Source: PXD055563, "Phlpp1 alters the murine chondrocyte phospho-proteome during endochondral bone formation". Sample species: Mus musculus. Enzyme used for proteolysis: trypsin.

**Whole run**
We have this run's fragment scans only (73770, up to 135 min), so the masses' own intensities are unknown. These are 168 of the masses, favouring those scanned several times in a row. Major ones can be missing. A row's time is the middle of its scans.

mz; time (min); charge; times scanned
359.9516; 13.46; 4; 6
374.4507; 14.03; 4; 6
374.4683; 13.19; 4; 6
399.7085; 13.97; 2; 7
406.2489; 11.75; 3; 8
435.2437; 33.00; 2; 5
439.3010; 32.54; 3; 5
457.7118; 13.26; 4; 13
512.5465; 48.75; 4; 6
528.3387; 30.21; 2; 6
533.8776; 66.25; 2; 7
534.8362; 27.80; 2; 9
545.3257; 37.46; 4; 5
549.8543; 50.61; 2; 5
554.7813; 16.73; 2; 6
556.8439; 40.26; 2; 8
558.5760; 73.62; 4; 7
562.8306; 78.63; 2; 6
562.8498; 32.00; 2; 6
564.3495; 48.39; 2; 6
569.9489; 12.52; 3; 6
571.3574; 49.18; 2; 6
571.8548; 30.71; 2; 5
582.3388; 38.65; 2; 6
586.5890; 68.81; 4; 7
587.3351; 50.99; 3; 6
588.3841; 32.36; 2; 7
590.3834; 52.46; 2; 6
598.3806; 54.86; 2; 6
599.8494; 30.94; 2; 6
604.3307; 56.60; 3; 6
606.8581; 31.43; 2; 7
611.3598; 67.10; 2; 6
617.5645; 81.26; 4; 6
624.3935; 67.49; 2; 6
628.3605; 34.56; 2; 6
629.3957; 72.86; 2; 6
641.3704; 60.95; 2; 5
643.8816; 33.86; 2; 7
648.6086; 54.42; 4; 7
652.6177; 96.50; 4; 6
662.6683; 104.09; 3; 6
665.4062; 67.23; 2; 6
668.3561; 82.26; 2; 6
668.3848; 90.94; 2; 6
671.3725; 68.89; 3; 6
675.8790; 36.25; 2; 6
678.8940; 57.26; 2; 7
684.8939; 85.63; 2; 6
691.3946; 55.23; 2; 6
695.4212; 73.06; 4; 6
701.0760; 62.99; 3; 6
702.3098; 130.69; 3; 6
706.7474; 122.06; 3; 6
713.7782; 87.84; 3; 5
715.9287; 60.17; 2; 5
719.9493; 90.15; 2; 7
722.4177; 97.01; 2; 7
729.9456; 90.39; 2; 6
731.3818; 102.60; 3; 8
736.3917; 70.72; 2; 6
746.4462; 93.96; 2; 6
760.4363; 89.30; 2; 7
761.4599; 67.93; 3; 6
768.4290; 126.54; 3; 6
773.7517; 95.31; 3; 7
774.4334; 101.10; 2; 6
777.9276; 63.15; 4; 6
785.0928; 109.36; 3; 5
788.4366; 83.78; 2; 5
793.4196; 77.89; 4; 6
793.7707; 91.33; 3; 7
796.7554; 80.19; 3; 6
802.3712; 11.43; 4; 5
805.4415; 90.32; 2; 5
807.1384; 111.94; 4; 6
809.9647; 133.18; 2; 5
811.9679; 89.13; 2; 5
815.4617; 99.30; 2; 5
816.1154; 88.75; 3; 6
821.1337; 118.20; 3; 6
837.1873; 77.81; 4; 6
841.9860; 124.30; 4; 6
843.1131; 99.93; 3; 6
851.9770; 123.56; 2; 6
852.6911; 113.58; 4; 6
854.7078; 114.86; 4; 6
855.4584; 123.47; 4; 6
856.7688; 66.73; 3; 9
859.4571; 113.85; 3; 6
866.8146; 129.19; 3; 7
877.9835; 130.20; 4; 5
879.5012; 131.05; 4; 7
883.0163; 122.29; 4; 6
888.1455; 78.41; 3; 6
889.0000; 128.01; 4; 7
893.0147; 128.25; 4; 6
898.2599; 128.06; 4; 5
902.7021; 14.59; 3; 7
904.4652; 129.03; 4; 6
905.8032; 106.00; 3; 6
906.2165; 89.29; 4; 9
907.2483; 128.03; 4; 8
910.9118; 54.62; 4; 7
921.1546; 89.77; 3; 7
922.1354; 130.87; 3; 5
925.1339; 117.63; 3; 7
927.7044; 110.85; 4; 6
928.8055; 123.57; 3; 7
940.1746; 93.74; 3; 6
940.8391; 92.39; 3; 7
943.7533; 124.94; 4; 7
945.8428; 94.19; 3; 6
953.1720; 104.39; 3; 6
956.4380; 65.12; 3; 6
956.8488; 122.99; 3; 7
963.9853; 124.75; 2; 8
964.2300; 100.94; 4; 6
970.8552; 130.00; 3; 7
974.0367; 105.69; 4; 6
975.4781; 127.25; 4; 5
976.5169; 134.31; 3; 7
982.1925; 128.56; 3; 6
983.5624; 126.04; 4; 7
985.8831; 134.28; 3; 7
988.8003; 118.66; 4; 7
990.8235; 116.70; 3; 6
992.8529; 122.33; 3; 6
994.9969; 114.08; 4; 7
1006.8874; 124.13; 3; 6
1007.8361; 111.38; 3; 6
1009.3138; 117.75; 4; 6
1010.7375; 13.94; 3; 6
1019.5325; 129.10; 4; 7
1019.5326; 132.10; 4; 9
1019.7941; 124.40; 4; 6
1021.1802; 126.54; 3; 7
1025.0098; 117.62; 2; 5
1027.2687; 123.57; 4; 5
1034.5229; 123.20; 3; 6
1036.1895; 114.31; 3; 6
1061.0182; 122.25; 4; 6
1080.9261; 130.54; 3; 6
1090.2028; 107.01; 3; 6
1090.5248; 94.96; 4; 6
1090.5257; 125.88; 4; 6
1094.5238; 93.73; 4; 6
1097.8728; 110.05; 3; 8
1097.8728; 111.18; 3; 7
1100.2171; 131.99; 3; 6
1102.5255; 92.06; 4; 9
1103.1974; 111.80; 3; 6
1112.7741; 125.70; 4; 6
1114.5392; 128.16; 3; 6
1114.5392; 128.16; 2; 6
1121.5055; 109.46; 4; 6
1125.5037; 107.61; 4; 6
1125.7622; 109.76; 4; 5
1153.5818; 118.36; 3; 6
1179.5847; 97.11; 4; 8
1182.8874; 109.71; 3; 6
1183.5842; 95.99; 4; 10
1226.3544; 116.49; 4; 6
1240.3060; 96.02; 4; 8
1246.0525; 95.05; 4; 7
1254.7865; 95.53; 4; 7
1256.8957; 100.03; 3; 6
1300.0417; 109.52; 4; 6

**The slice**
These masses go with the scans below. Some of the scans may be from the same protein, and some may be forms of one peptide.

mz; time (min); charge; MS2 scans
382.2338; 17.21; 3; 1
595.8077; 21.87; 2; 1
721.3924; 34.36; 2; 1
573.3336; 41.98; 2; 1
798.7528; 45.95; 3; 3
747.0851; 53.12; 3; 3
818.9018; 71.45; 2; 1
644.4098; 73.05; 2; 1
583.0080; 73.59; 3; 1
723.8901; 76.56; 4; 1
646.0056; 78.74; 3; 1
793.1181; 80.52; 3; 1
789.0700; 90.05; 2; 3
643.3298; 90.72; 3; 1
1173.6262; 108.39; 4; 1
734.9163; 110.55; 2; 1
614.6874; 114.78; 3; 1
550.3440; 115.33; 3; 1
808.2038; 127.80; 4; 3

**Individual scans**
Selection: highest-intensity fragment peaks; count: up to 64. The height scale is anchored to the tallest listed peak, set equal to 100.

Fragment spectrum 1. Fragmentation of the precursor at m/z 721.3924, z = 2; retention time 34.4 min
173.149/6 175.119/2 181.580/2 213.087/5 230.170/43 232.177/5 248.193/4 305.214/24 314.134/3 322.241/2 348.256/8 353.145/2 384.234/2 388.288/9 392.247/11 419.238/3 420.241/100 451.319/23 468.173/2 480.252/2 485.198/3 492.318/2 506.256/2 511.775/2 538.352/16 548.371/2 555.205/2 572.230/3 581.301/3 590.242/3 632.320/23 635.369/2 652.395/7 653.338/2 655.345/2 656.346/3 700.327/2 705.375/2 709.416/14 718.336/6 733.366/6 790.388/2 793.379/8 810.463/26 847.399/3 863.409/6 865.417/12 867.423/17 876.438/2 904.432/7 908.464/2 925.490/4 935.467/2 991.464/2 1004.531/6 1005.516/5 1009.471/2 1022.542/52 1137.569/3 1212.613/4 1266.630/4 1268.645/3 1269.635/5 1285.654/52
Assigned peaks:
451.32,y1
538.35,y2
652.40,y3
709.42,y4
810.46,y5
925.49,y6
1022.54,y7
511.78,y7++
420.24,b1
632.32,b3
733.37,b4
790.39,b5
904.43,b6
991.46,b7
635.37,y3-NH3
908.46,y6-NH3
1004.53,y7-H2O
1005.52,y7-NH3
392.25,a1
705.38,a4
876.44,a6
213.09,PD internal
314.13,PDT internal
485.20,PDTGN internal
572.23,PDTGNS internal
305.21,intact tag
Putative IDs: {"[+304.2071]-DPDTGNSK[+304.2071]": "99%"}
From: Splicing factor 3B subunit 4 (Sf3b4, Q8QZY9)

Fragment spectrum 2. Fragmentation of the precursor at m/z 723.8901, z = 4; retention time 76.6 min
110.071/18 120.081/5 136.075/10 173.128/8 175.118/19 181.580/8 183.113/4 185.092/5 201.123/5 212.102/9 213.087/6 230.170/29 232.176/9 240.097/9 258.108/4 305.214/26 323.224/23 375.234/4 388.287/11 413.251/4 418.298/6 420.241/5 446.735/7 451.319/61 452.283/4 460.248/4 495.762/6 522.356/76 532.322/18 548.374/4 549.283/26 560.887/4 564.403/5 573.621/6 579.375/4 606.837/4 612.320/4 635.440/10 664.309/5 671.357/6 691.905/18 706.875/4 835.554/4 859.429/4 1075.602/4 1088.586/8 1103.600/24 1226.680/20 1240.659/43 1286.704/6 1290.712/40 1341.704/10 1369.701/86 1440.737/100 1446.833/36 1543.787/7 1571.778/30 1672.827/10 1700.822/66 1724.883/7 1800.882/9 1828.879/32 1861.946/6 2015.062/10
Assigned peaks:
451.32,y1
522.36,y2
635.44,y3
835.55,y5
549.28,b2
664.31,b3
460.25,b5++
495.76,b6++
1103.60,b7
1240.66,b8
1369.70,b9
1440.74,b10
1571.78,b11
1700.82,b12
1828.88,b13
612.32,b8-NH3++
1075.60,a7
1341.70,a9
1543.79,a11
1672.83,a12
1800.88,a13
173.13,IS-CO internal
183.11,IS-H2O internal
201.12,IS internal
240.10,EQ-H2O internal
258.11,EQ internal
110.07,Imm-H
305.21,intact tag
Putative IDs: {"[+304.2071]-EDDRVAIHEAMEQQTISIAK[+304.2071]": "95%"}
From: DNA replication licensing factor MCM5 (Mcm5, P49718)

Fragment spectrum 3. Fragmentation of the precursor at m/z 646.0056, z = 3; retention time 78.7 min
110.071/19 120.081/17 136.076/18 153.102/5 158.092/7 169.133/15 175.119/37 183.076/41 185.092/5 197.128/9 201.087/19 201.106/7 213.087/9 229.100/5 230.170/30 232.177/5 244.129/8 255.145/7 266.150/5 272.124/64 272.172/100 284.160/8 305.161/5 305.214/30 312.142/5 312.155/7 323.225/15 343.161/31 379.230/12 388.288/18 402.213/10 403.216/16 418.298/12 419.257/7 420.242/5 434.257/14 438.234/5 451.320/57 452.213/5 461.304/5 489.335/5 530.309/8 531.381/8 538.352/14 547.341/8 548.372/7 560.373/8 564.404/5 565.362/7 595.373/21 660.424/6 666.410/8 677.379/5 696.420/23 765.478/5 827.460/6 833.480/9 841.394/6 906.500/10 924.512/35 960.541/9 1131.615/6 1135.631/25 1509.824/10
Assigned peaks:
451.32,y1
538.35,y2
595.37,y3
696.42,y4
827.46,y5
924.51,y6
201.09,b2
272.12,b3
343.16,b4
906.50,y6-H2O
183.08,b2-H2O
244.13,a3
266.15,PVS-H2O internal
284.16,PVS internal
312.16,VDP internal
305.21,intact tag
Putative IDs: {"[+42.0106]-SAAAVDPVSATPMTGSK[+304.2071]": "99%"}
From: Pre-mRNA-splicing factor SLU7 (Slu7, Q8BHJ9)

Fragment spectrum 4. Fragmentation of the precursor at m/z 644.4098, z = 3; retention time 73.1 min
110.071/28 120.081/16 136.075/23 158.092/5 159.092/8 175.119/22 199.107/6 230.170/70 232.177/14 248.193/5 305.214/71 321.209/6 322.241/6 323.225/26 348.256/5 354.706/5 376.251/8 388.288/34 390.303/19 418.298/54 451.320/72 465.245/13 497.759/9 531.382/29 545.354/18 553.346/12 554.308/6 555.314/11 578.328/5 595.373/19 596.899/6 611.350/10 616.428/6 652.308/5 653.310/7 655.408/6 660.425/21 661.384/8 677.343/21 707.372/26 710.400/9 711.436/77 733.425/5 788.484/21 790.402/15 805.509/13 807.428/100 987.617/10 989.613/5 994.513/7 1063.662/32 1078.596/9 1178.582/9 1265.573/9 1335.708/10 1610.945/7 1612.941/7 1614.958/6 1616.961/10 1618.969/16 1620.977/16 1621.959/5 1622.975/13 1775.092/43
Assigned peaks:
451.32,y1
711.44,y3
418.30,b1
531.38,b2
660.43,b3
788.48,b4
390.30,a1
136.08,Imm-Y
305.21,intact tag
Putative IDs: {"[+304.2071]-LLEQK[+304.2071]PYK[+304.2071]": "98%"}
From: mRNA-capping enzyme (Rngtt, O55236)

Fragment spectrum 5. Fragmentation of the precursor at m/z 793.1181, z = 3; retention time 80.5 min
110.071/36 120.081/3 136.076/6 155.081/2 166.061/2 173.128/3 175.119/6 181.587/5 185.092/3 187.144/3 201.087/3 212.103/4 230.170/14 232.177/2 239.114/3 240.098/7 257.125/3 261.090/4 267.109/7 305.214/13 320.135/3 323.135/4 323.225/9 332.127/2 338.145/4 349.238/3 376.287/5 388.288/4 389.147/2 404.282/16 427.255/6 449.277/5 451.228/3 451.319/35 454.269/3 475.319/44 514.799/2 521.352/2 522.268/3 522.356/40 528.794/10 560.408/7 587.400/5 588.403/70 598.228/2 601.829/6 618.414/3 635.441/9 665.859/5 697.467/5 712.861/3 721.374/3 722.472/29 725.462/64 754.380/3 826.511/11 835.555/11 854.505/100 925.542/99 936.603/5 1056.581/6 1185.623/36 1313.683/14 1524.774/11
Relative to scan 2, this peptide measures about 515.20 Da lighter. Recurring here: scan 2's y1, y2, y3 and y5. Moved by the same mass: scan 2's b7 to 588.40 (b3 here), b8 to 725.46 (b4 here), b9 to 854.51 (b5 here), b10 to 925.54 (b6 here), b11 to 1056.58 (b7 here).
Assigned peaks:
451.32,y1
522.36,y2
635.44,y3
722.47,y4
835.56,y5
936.60,y6
404.28,b1
475.32,b2
588.40,b3
725.46,b4
854.51,b5
925.54,b6
1056.58,b7
528.79,b7++
1185.62,b8
1313.68,b9
721.37,b10++
618.41,y3-NH3
454.27,b6-H2O++
712.86,b10-NH3++
1524.77,b11-H2O
376.29,a1
560.41,a3
697.47,a4
826.51,a5
201.09,EA internal
239.11,HE-CO internal
257.13,QQ internal
261.09,ME internal
267.11,HE internal
320.14,HEA-H2O internal
332.13,EAM internal
338.15,HEA internal
389.15,MEQ internal
451.23,AIHE internal
110.07,Imm-H
305.21,intact tag
Putative IDs: {"[+304.2071]-VAIHEAMEQQTISIAK[+304.2071]": "99%"}
From: DNA replication licensing factor MCM5 (Mcm5, P49718)

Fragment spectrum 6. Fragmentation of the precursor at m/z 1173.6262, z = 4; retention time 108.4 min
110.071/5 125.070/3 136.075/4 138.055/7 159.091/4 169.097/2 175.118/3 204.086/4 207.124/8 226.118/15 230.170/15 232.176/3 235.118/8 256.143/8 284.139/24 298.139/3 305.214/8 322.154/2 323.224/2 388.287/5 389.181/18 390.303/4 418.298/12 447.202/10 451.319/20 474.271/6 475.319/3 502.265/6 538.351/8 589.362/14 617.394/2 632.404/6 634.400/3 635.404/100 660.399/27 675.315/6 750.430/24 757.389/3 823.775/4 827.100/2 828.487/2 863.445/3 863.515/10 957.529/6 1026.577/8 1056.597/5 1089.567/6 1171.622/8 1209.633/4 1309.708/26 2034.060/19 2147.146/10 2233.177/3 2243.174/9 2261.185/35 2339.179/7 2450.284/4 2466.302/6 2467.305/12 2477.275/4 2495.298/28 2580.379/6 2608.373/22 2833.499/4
Assigned peaks:
451.32,y1
538.35,y2
635.40,y3
750.43,y4
863.52,y5
1026.58,y6
1309.71,y8
418.30,b1
475.32,b2
589.36,b3
660.40,b4
828.49,b6
957.53,b7
1056.60,b8
1171.62,b9
2034.06,b14
2147.15,b15
2261.19,b16
2495.30,b18
2608.37,b19
2833.50,b21
617.39,y3-H2O
2243.17,b16-H2O
2477.28,b18-H2O
390.30,a1
632.40,a4
2233.18,a16
2467.31,a18
2580.38,a19
169.10,AP internal
207.12,PH-CO internal
226.12,PQ internal
235.12,PH internal
256.14,PW-CO internal
284.14,PW internal
298.14,PAE internal
389.18,PQY internal
447.20,PWY internal
502.27,IPQY internal
675.32,PWYID internal
110.07,Imm-H
136.08,Imm-Y
159.09,Imm-W
305.21,intact tag
Putative IDs: {"[+304.2071]-LGNAPAEVDEEGK[+304.2071]DINPHIPQYISSVPWYIDPSK[+304.2071]": "99%"}
From: Pre-mRNA-splicing factor SLU7 (Slu7, Q8BHJ9)

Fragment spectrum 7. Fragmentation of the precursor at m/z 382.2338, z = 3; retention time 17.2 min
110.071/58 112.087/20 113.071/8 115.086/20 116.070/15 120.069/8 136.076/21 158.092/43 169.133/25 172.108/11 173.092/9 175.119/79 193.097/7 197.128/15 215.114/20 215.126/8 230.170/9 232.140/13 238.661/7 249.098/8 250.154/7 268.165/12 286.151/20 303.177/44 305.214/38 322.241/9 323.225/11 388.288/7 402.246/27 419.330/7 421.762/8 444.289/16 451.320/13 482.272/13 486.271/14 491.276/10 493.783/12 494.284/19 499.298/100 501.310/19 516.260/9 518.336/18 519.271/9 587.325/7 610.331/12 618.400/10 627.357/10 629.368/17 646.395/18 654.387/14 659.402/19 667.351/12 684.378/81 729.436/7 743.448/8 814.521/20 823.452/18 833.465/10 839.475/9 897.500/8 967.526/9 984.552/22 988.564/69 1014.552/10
Assigned peaks:
175.12,y1
232.14,y2
303.18,y3
402.25,y4
499.30,y5
250.15,y5++
627.36,y6
684.38,y7
518.34,b2
646.40,b3
743.45,b4
421.76,b5++
158.09,y1-NH3
215.11,y2-NH3
286.15,y3-NH3
482.27,y5-NH3
610.33,y6-NH3
667.35,y7-NH3
501.31,b2-NH3
629.37,b3-NH3
618.40,a3
169.13,PV-CO internal
197.13,PV internal
268.17,PVA internal
112.09,Imm-R-NH3
305.21,intact tag
Putative IDs: {"[+304.2071]-RGQPVAGR": "99%"}
From: mRNA-capping enzyme (Rngtt, O55236)

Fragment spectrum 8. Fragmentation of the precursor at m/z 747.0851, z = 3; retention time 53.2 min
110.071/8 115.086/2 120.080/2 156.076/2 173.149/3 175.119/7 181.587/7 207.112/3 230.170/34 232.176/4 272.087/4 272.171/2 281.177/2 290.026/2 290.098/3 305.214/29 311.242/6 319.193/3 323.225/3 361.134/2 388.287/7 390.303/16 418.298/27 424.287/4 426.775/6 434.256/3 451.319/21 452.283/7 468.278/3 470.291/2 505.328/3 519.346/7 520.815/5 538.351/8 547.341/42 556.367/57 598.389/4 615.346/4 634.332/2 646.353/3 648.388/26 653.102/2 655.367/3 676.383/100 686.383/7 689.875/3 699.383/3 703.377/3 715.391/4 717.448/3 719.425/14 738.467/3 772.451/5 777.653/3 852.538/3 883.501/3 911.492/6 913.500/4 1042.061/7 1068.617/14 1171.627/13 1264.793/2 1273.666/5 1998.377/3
Assigned peaks:
451.32,y1
538.35,y2
772.45,y4
1171.63,y9
852.54,b2
426.78,b2++
470.29,b3++
1068.62,b4
655.37,b7++
913.50,y6-NH3
689.88,b8-H2O++
120.08,Imm-F
305.21,intact tag
Putative IDs: {"[+304.2071]-K[+304.2071]DSEPGSSASFSK[+304.2071]": "90%"}
From: mRNA-capping enzyme (Rngtt, O55236)

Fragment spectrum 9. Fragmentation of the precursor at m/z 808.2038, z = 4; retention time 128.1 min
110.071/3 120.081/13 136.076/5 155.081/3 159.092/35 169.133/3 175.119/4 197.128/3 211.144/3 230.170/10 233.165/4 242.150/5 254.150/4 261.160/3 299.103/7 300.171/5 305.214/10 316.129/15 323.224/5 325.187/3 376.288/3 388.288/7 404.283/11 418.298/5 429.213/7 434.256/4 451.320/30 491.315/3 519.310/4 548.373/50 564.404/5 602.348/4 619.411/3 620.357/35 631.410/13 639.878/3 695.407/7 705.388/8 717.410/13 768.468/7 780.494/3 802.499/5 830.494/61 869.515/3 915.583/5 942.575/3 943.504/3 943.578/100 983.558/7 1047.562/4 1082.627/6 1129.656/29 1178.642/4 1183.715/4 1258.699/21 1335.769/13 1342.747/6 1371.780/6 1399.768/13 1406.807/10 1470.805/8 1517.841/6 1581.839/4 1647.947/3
Assigned peaks:
451.32,y1
548.37,y2
695.41,y3
1047.56,y6
1342.75,y9
1399.77,y10
1470.81,y11
404.28,b1
491.32,b2
620.36,b3
717.41,b4
830.49,b5
943.58,b6
1129.66,b7
1258.70,b8
1371.78,b9
631.41,y3-CH4SO
768.47,y4-CH4SO
869.52,y5-CH4SO
983.56,y6-CH4SO
1082.63,y7-CH4SO
1335.77,y10-CH4SO
1406.81,y11-CH4SO
1581.84,y12-NH3
1647.95,y13-CH4SO
602.35,b3-H2O
376.29,a1
802.50,a5
915.58,a6
155.08,GP internal
169.13,PV-CO internal
197.13,PV internal
211.14,PL internal
233.17,LF-CO internal
242.15,LQ internal
254.15,GPV internal
261.16,LF internal
300.17,LW internal
316.13,WE internal
325.19,AGPV internal
429.21,LWE internal
110.07,Imm-H
120.08,Imm-F
159.09,Imm-W
305.21,intact tag
Putative IDs: {"[+304.2071]-VSEPLLWELFLQAGPVVNTHM[+15.9949]PK[+304.2071]": "99%"}
From: Splicing factor 3B subunit 4 (Sf3b4, Q8QZY9)

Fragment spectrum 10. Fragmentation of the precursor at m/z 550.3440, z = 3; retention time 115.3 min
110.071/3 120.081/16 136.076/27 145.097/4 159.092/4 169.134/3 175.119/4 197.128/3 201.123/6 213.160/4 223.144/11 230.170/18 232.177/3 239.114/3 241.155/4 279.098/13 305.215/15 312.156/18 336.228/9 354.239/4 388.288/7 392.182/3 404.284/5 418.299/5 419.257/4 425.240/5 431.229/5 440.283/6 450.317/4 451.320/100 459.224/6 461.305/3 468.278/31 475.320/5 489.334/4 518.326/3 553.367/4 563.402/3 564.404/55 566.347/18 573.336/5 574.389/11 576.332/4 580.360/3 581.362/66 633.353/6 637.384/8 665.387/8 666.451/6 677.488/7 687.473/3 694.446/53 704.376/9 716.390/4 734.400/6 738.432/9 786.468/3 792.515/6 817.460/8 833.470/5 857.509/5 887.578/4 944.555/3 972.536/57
Assigned peaks:
451.32,y1
564.40,y2
677.49,y3
792.52,y4
468.28,b1
581.36,b2
694.45,b3
857.51,b4
972.54,b5
440.28,a1
553.37,a2
666.45,a3
279.10,YD internal
392.18,IYD internal
136.08,Imm-Y
305.22,intact tag
Putative IDs: {"[+304.2071]-YLIYDIIK[+304.2071]": "99%"}
From: mRNA-capping enzyme (Rngtt, O55236)

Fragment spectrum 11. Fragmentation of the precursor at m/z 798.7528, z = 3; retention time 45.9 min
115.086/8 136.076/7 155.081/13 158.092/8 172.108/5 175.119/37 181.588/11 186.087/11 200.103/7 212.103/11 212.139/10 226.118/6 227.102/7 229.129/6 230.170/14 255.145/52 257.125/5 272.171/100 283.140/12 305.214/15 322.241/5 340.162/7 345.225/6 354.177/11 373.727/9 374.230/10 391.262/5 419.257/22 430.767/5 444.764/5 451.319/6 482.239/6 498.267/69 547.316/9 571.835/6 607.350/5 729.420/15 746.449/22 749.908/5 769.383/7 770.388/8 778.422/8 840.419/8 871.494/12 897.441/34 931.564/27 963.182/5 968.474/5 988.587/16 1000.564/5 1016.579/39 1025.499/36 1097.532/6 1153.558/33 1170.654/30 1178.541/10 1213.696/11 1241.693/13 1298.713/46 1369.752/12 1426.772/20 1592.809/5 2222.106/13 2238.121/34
Assigned peaks:
175.12,y1
272.17,y2
498.27,y4
769.38,y7
840.42,y8
897.44,y9
968.47,y10
1025.50,y11
1153.56,y13
746.45,b4
373.73,b4++
444.76,b6++
1016.58,b8
1170.65,b10
1241.69,b11
1298.71,b12
1369.75,b13
1426.77,b14
158.09,y1-NH3
255.15,y2-NH3
729.42,b4-NH3
871.49,b6-NH3
988.59,a8
1213.70,a11
155.08,GP internal
186.09,GAG internal
200.10,AAG internal
212.10,GPG internal
226.12,AGP internal
227.10,EP internal
257.13,GAGA internal
283.14,AGPG internal
354.18,PGAGA internal
305.21,intact tag
Putative IDs: {"[+304.2071]-LRGDAAAGPGAGAGAGAAAEPEPR": "99%"}
From: Nucleoredoxin (Nxn, P97346)

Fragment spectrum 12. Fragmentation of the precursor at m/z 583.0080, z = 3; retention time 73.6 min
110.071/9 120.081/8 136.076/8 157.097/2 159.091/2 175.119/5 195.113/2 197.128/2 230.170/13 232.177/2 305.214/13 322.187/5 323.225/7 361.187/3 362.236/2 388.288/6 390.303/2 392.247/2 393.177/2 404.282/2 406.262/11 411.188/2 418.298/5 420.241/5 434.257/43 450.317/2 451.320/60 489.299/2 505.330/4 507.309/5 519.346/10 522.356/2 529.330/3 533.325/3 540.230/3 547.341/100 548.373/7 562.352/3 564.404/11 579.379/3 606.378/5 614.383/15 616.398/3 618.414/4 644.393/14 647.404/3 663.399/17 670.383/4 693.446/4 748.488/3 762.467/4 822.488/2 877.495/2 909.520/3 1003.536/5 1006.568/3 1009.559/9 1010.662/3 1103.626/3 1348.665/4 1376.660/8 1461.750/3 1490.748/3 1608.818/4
Assigned peaks:
451.32,y1
564.40,y2
693.45,y3
822.49,y4
909.52,y5
1006.57,y6
1103.63,y7
434.26,b1
547.34,b2
644.39,b3
529.33,b2-H2O
406.26,a1
519.35,a2
616.40,a3
195.11,PP internal
411.19,PPSE internal
540.23,PPSEE internal
305.21,intact tag
Putative IDs: {"[+304.2071]-ELPPPSEEIK[+304.2071]": "99%"}
From: THO complex subunit 1 (Thoc1, Q8R3N6)

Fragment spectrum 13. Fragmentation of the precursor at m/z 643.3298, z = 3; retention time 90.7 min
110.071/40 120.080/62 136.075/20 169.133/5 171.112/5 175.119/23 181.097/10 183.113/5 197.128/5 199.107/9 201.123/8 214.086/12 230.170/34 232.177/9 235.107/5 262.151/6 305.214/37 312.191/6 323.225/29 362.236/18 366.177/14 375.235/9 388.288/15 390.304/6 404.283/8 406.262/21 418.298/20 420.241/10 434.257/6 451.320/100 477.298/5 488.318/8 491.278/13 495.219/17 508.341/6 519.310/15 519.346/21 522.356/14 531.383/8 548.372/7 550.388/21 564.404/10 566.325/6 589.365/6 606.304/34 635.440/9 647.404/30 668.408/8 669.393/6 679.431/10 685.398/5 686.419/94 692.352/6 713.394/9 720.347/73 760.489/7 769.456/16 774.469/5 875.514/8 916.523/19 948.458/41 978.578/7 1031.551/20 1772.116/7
Assigned peaks:
175.12,y1
262.15,y2
375.24,y3
488.32,y4
589.37,y5
686.42,y6
362.24,b1
491.28,b2
606.30,b3
720.35,b4
948.46,b6
668.41,y6-H2O
669.39,y6-NH3
769.46,y7-CH4SO
916.52,y8-CH4SO
1031.55,y9-CH4SO
692.35,a4
312.19,PTI internal
120.08,Imm-F
305.21,intact tag
Putative IDs: {"[+304.2071]-GEDNIDFM[+15.9949]PTILSR": "99%"}
From: DNA replication licensing factor MCM5 (Mcm5, P49718)

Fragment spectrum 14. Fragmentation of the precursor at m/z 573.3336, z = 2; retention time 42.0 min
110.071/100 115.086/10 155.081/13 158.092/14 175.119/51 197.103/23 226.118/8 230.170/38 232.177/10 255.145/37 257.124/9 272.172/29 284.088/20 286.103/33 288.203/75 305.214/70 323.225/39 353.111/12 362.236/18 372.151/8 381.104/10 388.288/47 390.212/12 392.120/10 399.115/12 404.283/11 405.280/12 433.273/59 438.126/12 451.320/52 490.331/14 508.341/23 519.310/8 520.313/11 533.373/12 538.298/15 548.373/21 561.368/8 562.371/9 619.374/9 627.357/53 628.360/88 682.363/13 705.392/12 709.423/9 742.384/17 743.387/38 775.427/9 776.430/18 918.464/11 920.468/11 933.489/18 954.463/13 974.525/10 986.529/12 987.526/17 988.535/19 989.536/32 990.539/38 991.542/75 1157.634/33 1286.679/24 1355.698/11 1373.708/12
Assigned peaks:
175.12,y1
272.17,y2
627.36,y6
742.38,y7
404.28,b1
519.31,b2
775.43,b5
158.09,y1-NH3
255.15,y2-NH3
305.21,intact tag
Putative IDs: {"[+304.2071]-VN[+0.9840]GQAVPR": "70%"}
From: mRNA-capping enzyme (Rngtt, O55236), if the peptide is right

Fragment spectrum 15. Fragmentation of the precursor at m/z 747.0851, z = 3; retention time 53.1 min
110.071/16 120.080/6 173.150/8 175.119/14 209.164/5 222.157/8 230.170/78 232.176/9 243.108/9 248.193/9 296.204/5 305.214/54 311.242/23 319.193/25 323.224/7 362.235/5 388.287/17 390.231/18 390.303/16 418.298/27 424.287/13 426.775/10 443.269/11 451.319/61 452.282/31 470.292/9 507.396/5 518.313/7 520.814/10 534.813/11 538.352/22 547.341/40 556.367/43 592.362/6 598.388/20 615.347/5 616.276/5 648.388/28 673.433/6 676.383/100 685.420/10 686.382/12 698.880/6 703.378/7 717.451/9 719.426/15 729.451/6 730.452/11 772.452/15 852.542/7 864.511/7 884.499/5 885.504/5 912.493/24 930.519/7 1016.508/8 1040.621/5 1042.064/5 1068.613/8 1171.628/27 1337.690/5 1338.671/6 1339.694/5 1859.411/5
The same precursor as scan 8 and at about the same time. Shared peaks include that scan's b2, b2++, b3++, b4, y1, y2, y4 and y9.
Assigned peaks:
451.32,y1
538.35,y2
685.42,y3
772.45,y4
930.52,y6
1171.63,y9
852.54,b2
426.78,b2++
470.29,b3++
1068.61,b4
534.81,b4++
698.88,b8++
1040.62,a4
120.08,Imm-F
305.21,intact tag
Putative IDs: {"[+304.2071]-K[+304.2071]DSEPGSSASFSK[+304.2071]": "99%"}
From: mRNA-capping enzyme (Rngtt, O55236)

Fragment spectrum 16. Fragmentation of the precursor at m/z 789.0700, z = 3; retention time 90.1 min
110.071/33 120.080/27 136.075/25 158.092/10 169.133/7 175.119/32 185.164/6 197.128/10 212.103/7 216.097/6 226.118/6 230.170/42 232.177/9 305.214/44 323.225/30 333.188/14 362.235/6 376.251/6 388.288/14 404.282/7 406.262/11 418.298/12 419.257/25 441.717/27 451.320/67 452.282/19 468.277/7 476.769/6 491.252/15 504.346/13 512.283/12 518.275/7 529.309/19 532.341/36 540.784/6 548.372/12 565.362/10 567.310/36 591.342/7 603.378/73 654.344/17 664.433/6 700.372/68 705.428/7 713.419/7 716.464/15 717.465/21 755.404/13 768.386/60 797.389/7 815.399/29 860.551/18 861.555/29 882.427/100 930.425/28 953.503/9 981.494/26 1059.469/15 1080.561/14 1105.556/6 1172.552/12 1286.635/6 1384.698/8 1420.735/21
Assigned peaks:
175.12,y1
333.19,y3
529.31,y5
700.37,y7
815.40,y8
930.43,y9
1059.47,y10
1172.55,y11
1384.70,y13
452.28,b1
567.31,b2
654.34,b3
768.39,b4
882.43,b5
981.49,b6
1080.56,b7
158.09,y1-NH3
512.28,y5-NH3
797.39,y8-H2O
953.50,a6
169.13,PV-CO internal
197.13,PV internal
212.10,NP internal
120.08,Imm-F
305.21,intact tag
Putative IDs: {"[+304.2071]-FDSNNVVLIEDN[+0.9840]GNPVGTR": "99%"}
From: Large ribosomal subunit protein uL14m (Mrpl14, Q9D1I6)

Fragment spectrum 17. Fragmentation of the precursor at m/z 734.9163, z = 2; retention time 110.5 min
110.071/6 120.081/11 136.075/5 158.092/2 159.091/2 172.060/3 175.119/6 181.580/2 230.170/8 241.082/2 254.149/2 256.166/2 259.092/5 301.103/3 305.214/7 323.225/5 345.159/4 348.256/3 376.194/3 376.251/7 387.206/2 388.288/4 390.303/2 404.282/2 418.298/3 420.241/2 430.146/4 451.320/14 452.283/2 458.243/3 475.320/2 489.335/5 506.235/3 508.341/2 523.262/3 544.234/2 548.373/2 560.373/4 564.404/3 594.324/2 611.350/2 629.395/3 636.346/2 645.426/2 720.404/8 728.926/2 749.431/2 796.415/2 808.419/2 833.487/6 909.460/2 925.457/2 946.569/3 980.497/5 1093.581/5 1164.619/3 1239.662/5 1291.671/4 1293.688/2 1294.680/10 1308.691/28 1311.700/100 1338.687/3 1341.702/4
Assigned peaks:
175.12,y1
376.19,y4
523.26,y5
636.35,y6
749.43,y7
909.46,y8
980.50,y9
1093.58,y10
376.25,b1
489.34,b2
560.37,b3
720.40,b4
833.49,b5
946.57,b6
158.09,y1-NH3
506.24,y5-NH3
348.26,a1
345.16,IAC[+57.0215] internal
387.21,C[+57.0215]LL internal
458.24,IAC[+57.0215]L internal
120.08,Imm-F
305.21,intact tag
Putative IDs: {"[+304.2071]-AIAC[+57.0215]LLFGGSR": "99%"}
From: DNA replication licensing factor MCM5 (Mcm5, P49718)

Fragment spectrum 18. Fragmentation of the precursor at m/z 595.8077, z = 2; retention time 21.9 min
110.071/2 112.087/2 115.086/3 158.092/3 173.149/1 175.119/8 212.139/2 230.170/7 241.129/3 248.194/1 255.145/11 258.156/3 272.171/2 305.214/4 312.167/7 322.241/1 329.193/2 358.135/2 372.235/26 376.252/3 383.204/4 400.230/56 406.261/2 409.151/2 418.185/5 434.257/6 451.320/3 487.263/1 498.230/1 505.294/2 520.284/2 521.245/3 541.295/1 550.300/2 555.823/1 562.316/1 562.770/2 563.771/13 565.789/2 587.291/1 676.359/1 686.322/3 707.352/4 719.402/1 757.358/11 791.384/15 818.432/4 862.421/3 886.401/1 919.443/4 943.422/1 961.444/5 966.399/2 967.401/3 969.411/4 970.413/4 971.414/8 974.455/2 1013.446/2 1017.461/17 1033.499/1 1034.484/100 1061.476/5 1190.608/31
Assigned peaks:
175.12,y1
272.17,y2
329.19,y3
400.23,y4
686.32,y8
757.36,y9
434.26,b1
505.29,b2
562.32,b3
676.36,b5
791.38,b6
862.42,b7
919.44,b8
158.09,y1-NH3
255.15,y2-NH3
312.17,y3-NH3
383.20,y4-NH3
498.23,y5-NH3
406.26,a1
587.29,precursor-NH3++
1190.61,precursor
112.09,Imm-R-NH3
305.21,intact tag
Putative IDs: {"[+304.2071]-EAGGGDAGPR": "99%"}
From: Heat shock 70 kDa protein 12A (Hspa12a, Q8K0U4)

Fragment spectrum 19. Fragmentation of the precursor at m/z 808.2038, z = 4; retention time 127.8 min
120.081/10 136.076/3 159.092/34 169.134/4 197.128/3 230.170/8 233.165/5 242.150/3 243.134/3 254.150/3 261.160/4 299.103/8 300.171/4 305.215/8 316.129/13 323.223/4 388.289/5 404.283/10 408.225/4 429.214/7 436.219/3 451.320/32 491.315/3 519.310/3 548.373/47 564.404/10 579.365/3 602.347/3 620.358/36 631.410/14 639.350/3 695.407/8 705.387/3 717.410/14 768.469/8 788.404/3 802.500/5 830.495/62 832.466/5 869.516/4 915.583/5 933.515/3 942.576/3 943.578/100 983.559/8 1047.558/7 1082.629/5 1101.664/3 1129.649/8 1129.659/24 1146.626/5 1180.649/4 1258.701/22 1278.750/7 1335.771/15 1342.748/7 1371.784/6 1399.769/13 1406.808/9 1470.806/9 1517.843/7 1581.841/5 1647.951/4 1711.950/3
The same precursor as scan 9 and at about the same time. Shared peaks include scan 9's b9, y1, y2, y3, y6, y9, y10 and y11.
Assigned peaks:
451.32,y1
548.37,y2
695.41,y3
832.47,y4
933.52,y5
1047.56,y6
1146.63,y7
1342.75,y9
1399.77,y10
1470.81,y11
1711.95,y13
404.28,b1
491.32,b2
620.36,b3
717.41,b4
830.50,b5
943.58,b6
1129.66,b7
1258.70,b8
1371.78,b9
631.41,y3-CH4SO
768.47,y4-CH4SO
408.23,y4-NH3++
869.52,y5-CH4SO
983.56,y6-CH4SO
1082.63,y7-CH4SO
1278.75,y9-CH4SO
1335.77,y10-CH4SO
1406.81,y11-CH4SO
1581.84,y12-NH3
1647.95,y13-CH4SO
602.35,b3-H2O
802.50,a5
915.58,a6
1101.66,a7
169.13,PV-CO internal
197.13,PV internal
233.17,LF-CO internal
242.15,LQ internal
243.13,EL internal
254.15,GPV internal
261.16,LF internal
300.17,LW internal
316.13,WE internal
429.21,LWE internal
639.35,PLLWE internal
120.08,Imm-F
159.09,Imm-W
305.22,intact tag
Putative IDs: {"[+304.2071]-VSEPLLWELFLQAGPVVNTHM[+15.9949]PK[+304.2071]": "99%"}
From: Splicing factor 3B subunit 4 (Sf3b4, Q8QZY9)

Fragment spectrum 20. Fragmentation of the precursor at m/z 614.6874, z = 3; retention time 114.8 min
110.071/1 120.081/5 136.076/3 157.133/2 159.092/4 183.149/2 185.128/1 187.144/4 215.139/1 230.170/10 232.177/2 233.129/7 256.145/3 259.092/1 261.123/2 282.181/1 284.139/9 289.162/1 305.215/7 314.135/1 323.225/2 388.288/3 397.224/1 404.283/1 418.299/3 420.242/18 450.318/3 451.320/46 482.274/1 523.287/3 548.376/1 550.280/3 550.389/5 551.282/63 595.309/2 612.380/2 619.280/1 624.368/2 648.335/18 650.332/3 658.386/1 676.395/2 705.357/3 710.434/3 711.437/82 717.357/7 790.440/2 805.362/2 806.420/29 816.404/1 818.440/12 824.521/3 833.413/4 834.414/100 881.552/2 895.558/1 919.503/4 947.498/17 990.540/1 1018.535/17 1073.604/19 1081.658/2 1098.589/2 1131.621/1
Assigned peaks:
451.32,y1
711.44,y3
824.52,y4
895.56,y5
420.24,b1
551.28,b2
648.34,b3
834.41,b4
947.50,b5
1018.54,b6
1131.62,b7
816.40,b4-H2O
523.29,a2
806.42,a4
919.50,a5
990.54,a6
157.13,LA-CO internal
185.13,LA internal
233.13,PY-CO internal
256.15,PW-CO internal
261.12,PY internal
282.18,ALP internal
284.14,PW internal
397.22,PWL internal
136.08,Imm-Y
159.09,Imm-W
305.22,intact tag
Putative IDs: {"[+304.2071]-DMPWLALPYK[+304.2071]": "99%"}
From: Nucleoredoxin (Nxn, P97346)

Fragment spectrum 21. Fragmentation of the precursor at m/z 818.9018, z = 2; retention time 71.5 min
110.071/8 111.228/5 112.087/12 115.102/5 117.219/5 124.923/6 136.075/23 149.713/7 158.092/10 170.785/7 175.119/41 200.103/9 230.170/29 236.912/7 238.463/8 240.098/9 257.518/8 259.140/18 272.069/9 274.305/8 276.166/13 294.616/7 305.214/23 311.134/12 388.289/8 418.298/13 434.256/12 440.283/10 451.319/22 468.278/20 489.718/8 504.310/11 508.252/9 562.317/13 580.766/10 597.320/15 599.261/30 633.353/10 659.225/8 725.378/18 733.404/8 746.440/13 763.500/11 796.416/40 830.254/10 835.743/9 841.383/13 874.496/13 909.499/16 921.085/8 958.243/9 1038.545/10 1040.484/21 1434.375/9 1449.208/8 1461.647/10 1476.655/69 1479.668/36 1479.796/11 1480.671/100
Assigned peaks:
175.12,y1
276.17,y2
599.26,y4
841.38,y6
1040.48,y8
468.28,b1
597.32,b2
725.38,b3
796.42,b4
909.50,b5
1038.55,b6
158.09,y1-NH3
259.14,y2-NH3
440.28,a1
112.09,Imm-R-NH3
136.08,Imm-Y
305.21,intact tag
Putative IDs: {"[+304.2071]-YEQAIEC[+57.0215]YTR": "99%"}
From: RNA polymerase II-associated protein 3 (Rpap3, Q9D706)

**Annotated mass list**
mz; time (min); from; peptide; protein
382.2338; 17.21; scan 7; [+304.2071]-RGQPVAGR; Rngtt
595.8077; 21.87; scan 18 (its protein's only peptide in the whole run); [+304.2071]-EAGGGDAGPR; Hspa12a (rests on one peptide)
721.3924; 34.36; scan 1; [+304.2071]-DPDTGNSK[+304.2071]; Sf3b4
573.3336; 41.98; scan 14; [+304.2071]-VN[+0.9840]GQAVPR (uncertain); Rngtt, if the peptide is right
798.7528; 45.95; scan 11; [+304.2071]-LRGDAAAGPGAGAGAGAAAEPEPR; Nxn
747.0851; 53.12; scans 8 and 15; [+304.2071]-K[+304.2071]DSEPGSSASFSK[+304.2071]; Rngtt
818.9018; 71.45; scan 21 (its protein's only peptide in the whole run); [+304.2071]-YEQAIEC[+57.0215]YTR; Rpap3 (rests on one peptide)
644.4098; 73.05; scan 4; [+304.2071]-LLEQK[+304.2071]PYK[+304.2071]; Rngtt
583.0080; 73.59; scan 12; [+304.2071]-ELPPPSEEIK[+304.2071]; Thoc1
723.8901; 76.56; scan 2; [+304.2071]-EDDRVAIHEAMEQQTISIAK[+304.2071]; Mcm5
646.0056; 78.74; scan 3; [+42.0106]-SAAAVDPVSATPMTGSK[+304.2071]; Slu7
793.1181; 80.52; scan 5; [+304.2071]-VAIHEAMEQQTISIAK[+304.2071]; Mcm5
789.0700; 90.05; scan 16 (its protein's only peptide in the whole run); [+304.2071]-FDSNNVVLIEDN[+0.9840]GNPVGTR; Mrpl14 (rests on one peptide)
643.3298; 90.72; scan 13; [+304.2071]-GEDNIDFM[+15.9949]PTILSR; Mcm5
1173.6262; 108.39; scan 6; [+304.2071]-LGNAPAEVDEEGK[+304.2071]DINPHIPQYISSVPWYIDPSK[+304.2071]; Slu7
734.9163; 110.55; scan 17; [+304.2071]-AIAC[+57.0215]LLFGGSR; Mcm5
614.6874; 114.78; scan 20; [+304.2071]-DMPWLALPYK[+304.2071]; Nxn
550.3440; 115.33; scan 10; [+304.2071]-YLIYDIIK[+304.2071]; Rngtt
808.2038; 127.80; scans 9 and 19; [+304.2071]-VSEPLLWELFLQAGPVVNTHM[+15.9949]PK[+304.2071]; Sf3b4

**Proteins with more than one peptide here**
- Scans 1, 9 and 19: 2 peptides of Splicing factor 3B subunit 4 (Sf3b4, Q8QZY9). These scans cover residues 24-46 and 135-142 of its 424 residues.
- Scans 2, 5, 13 and 17: 4 peptides of DNA replication licensing factor MCM5 (Mcm5, P49718). These scans cover residues 352-362, 452-471 and 500-513 of its 734 residues.
- Scans 3 and 6: 2 peptides of Pre-mRNA-splicing factor SLU7 (Slu7, Q8BHJ9). These scans cover residues 2-18 and 45-78 of its 585 residues.
- Scans 4, 7, 8, 10 and 15: 4 peptides of mRNA-capping enzyme (Rngtt, O55236). These scans cover residues 16-23, 208-220, 283-290 and 359-366 of its 597 residues. Scan 14 may belong here too.
- Scans 11 and 20: 2 peptides of Nucleoredoxin (Nxn, P97346). These scans cover residues 60-83 and 106-115 of its 435 residues.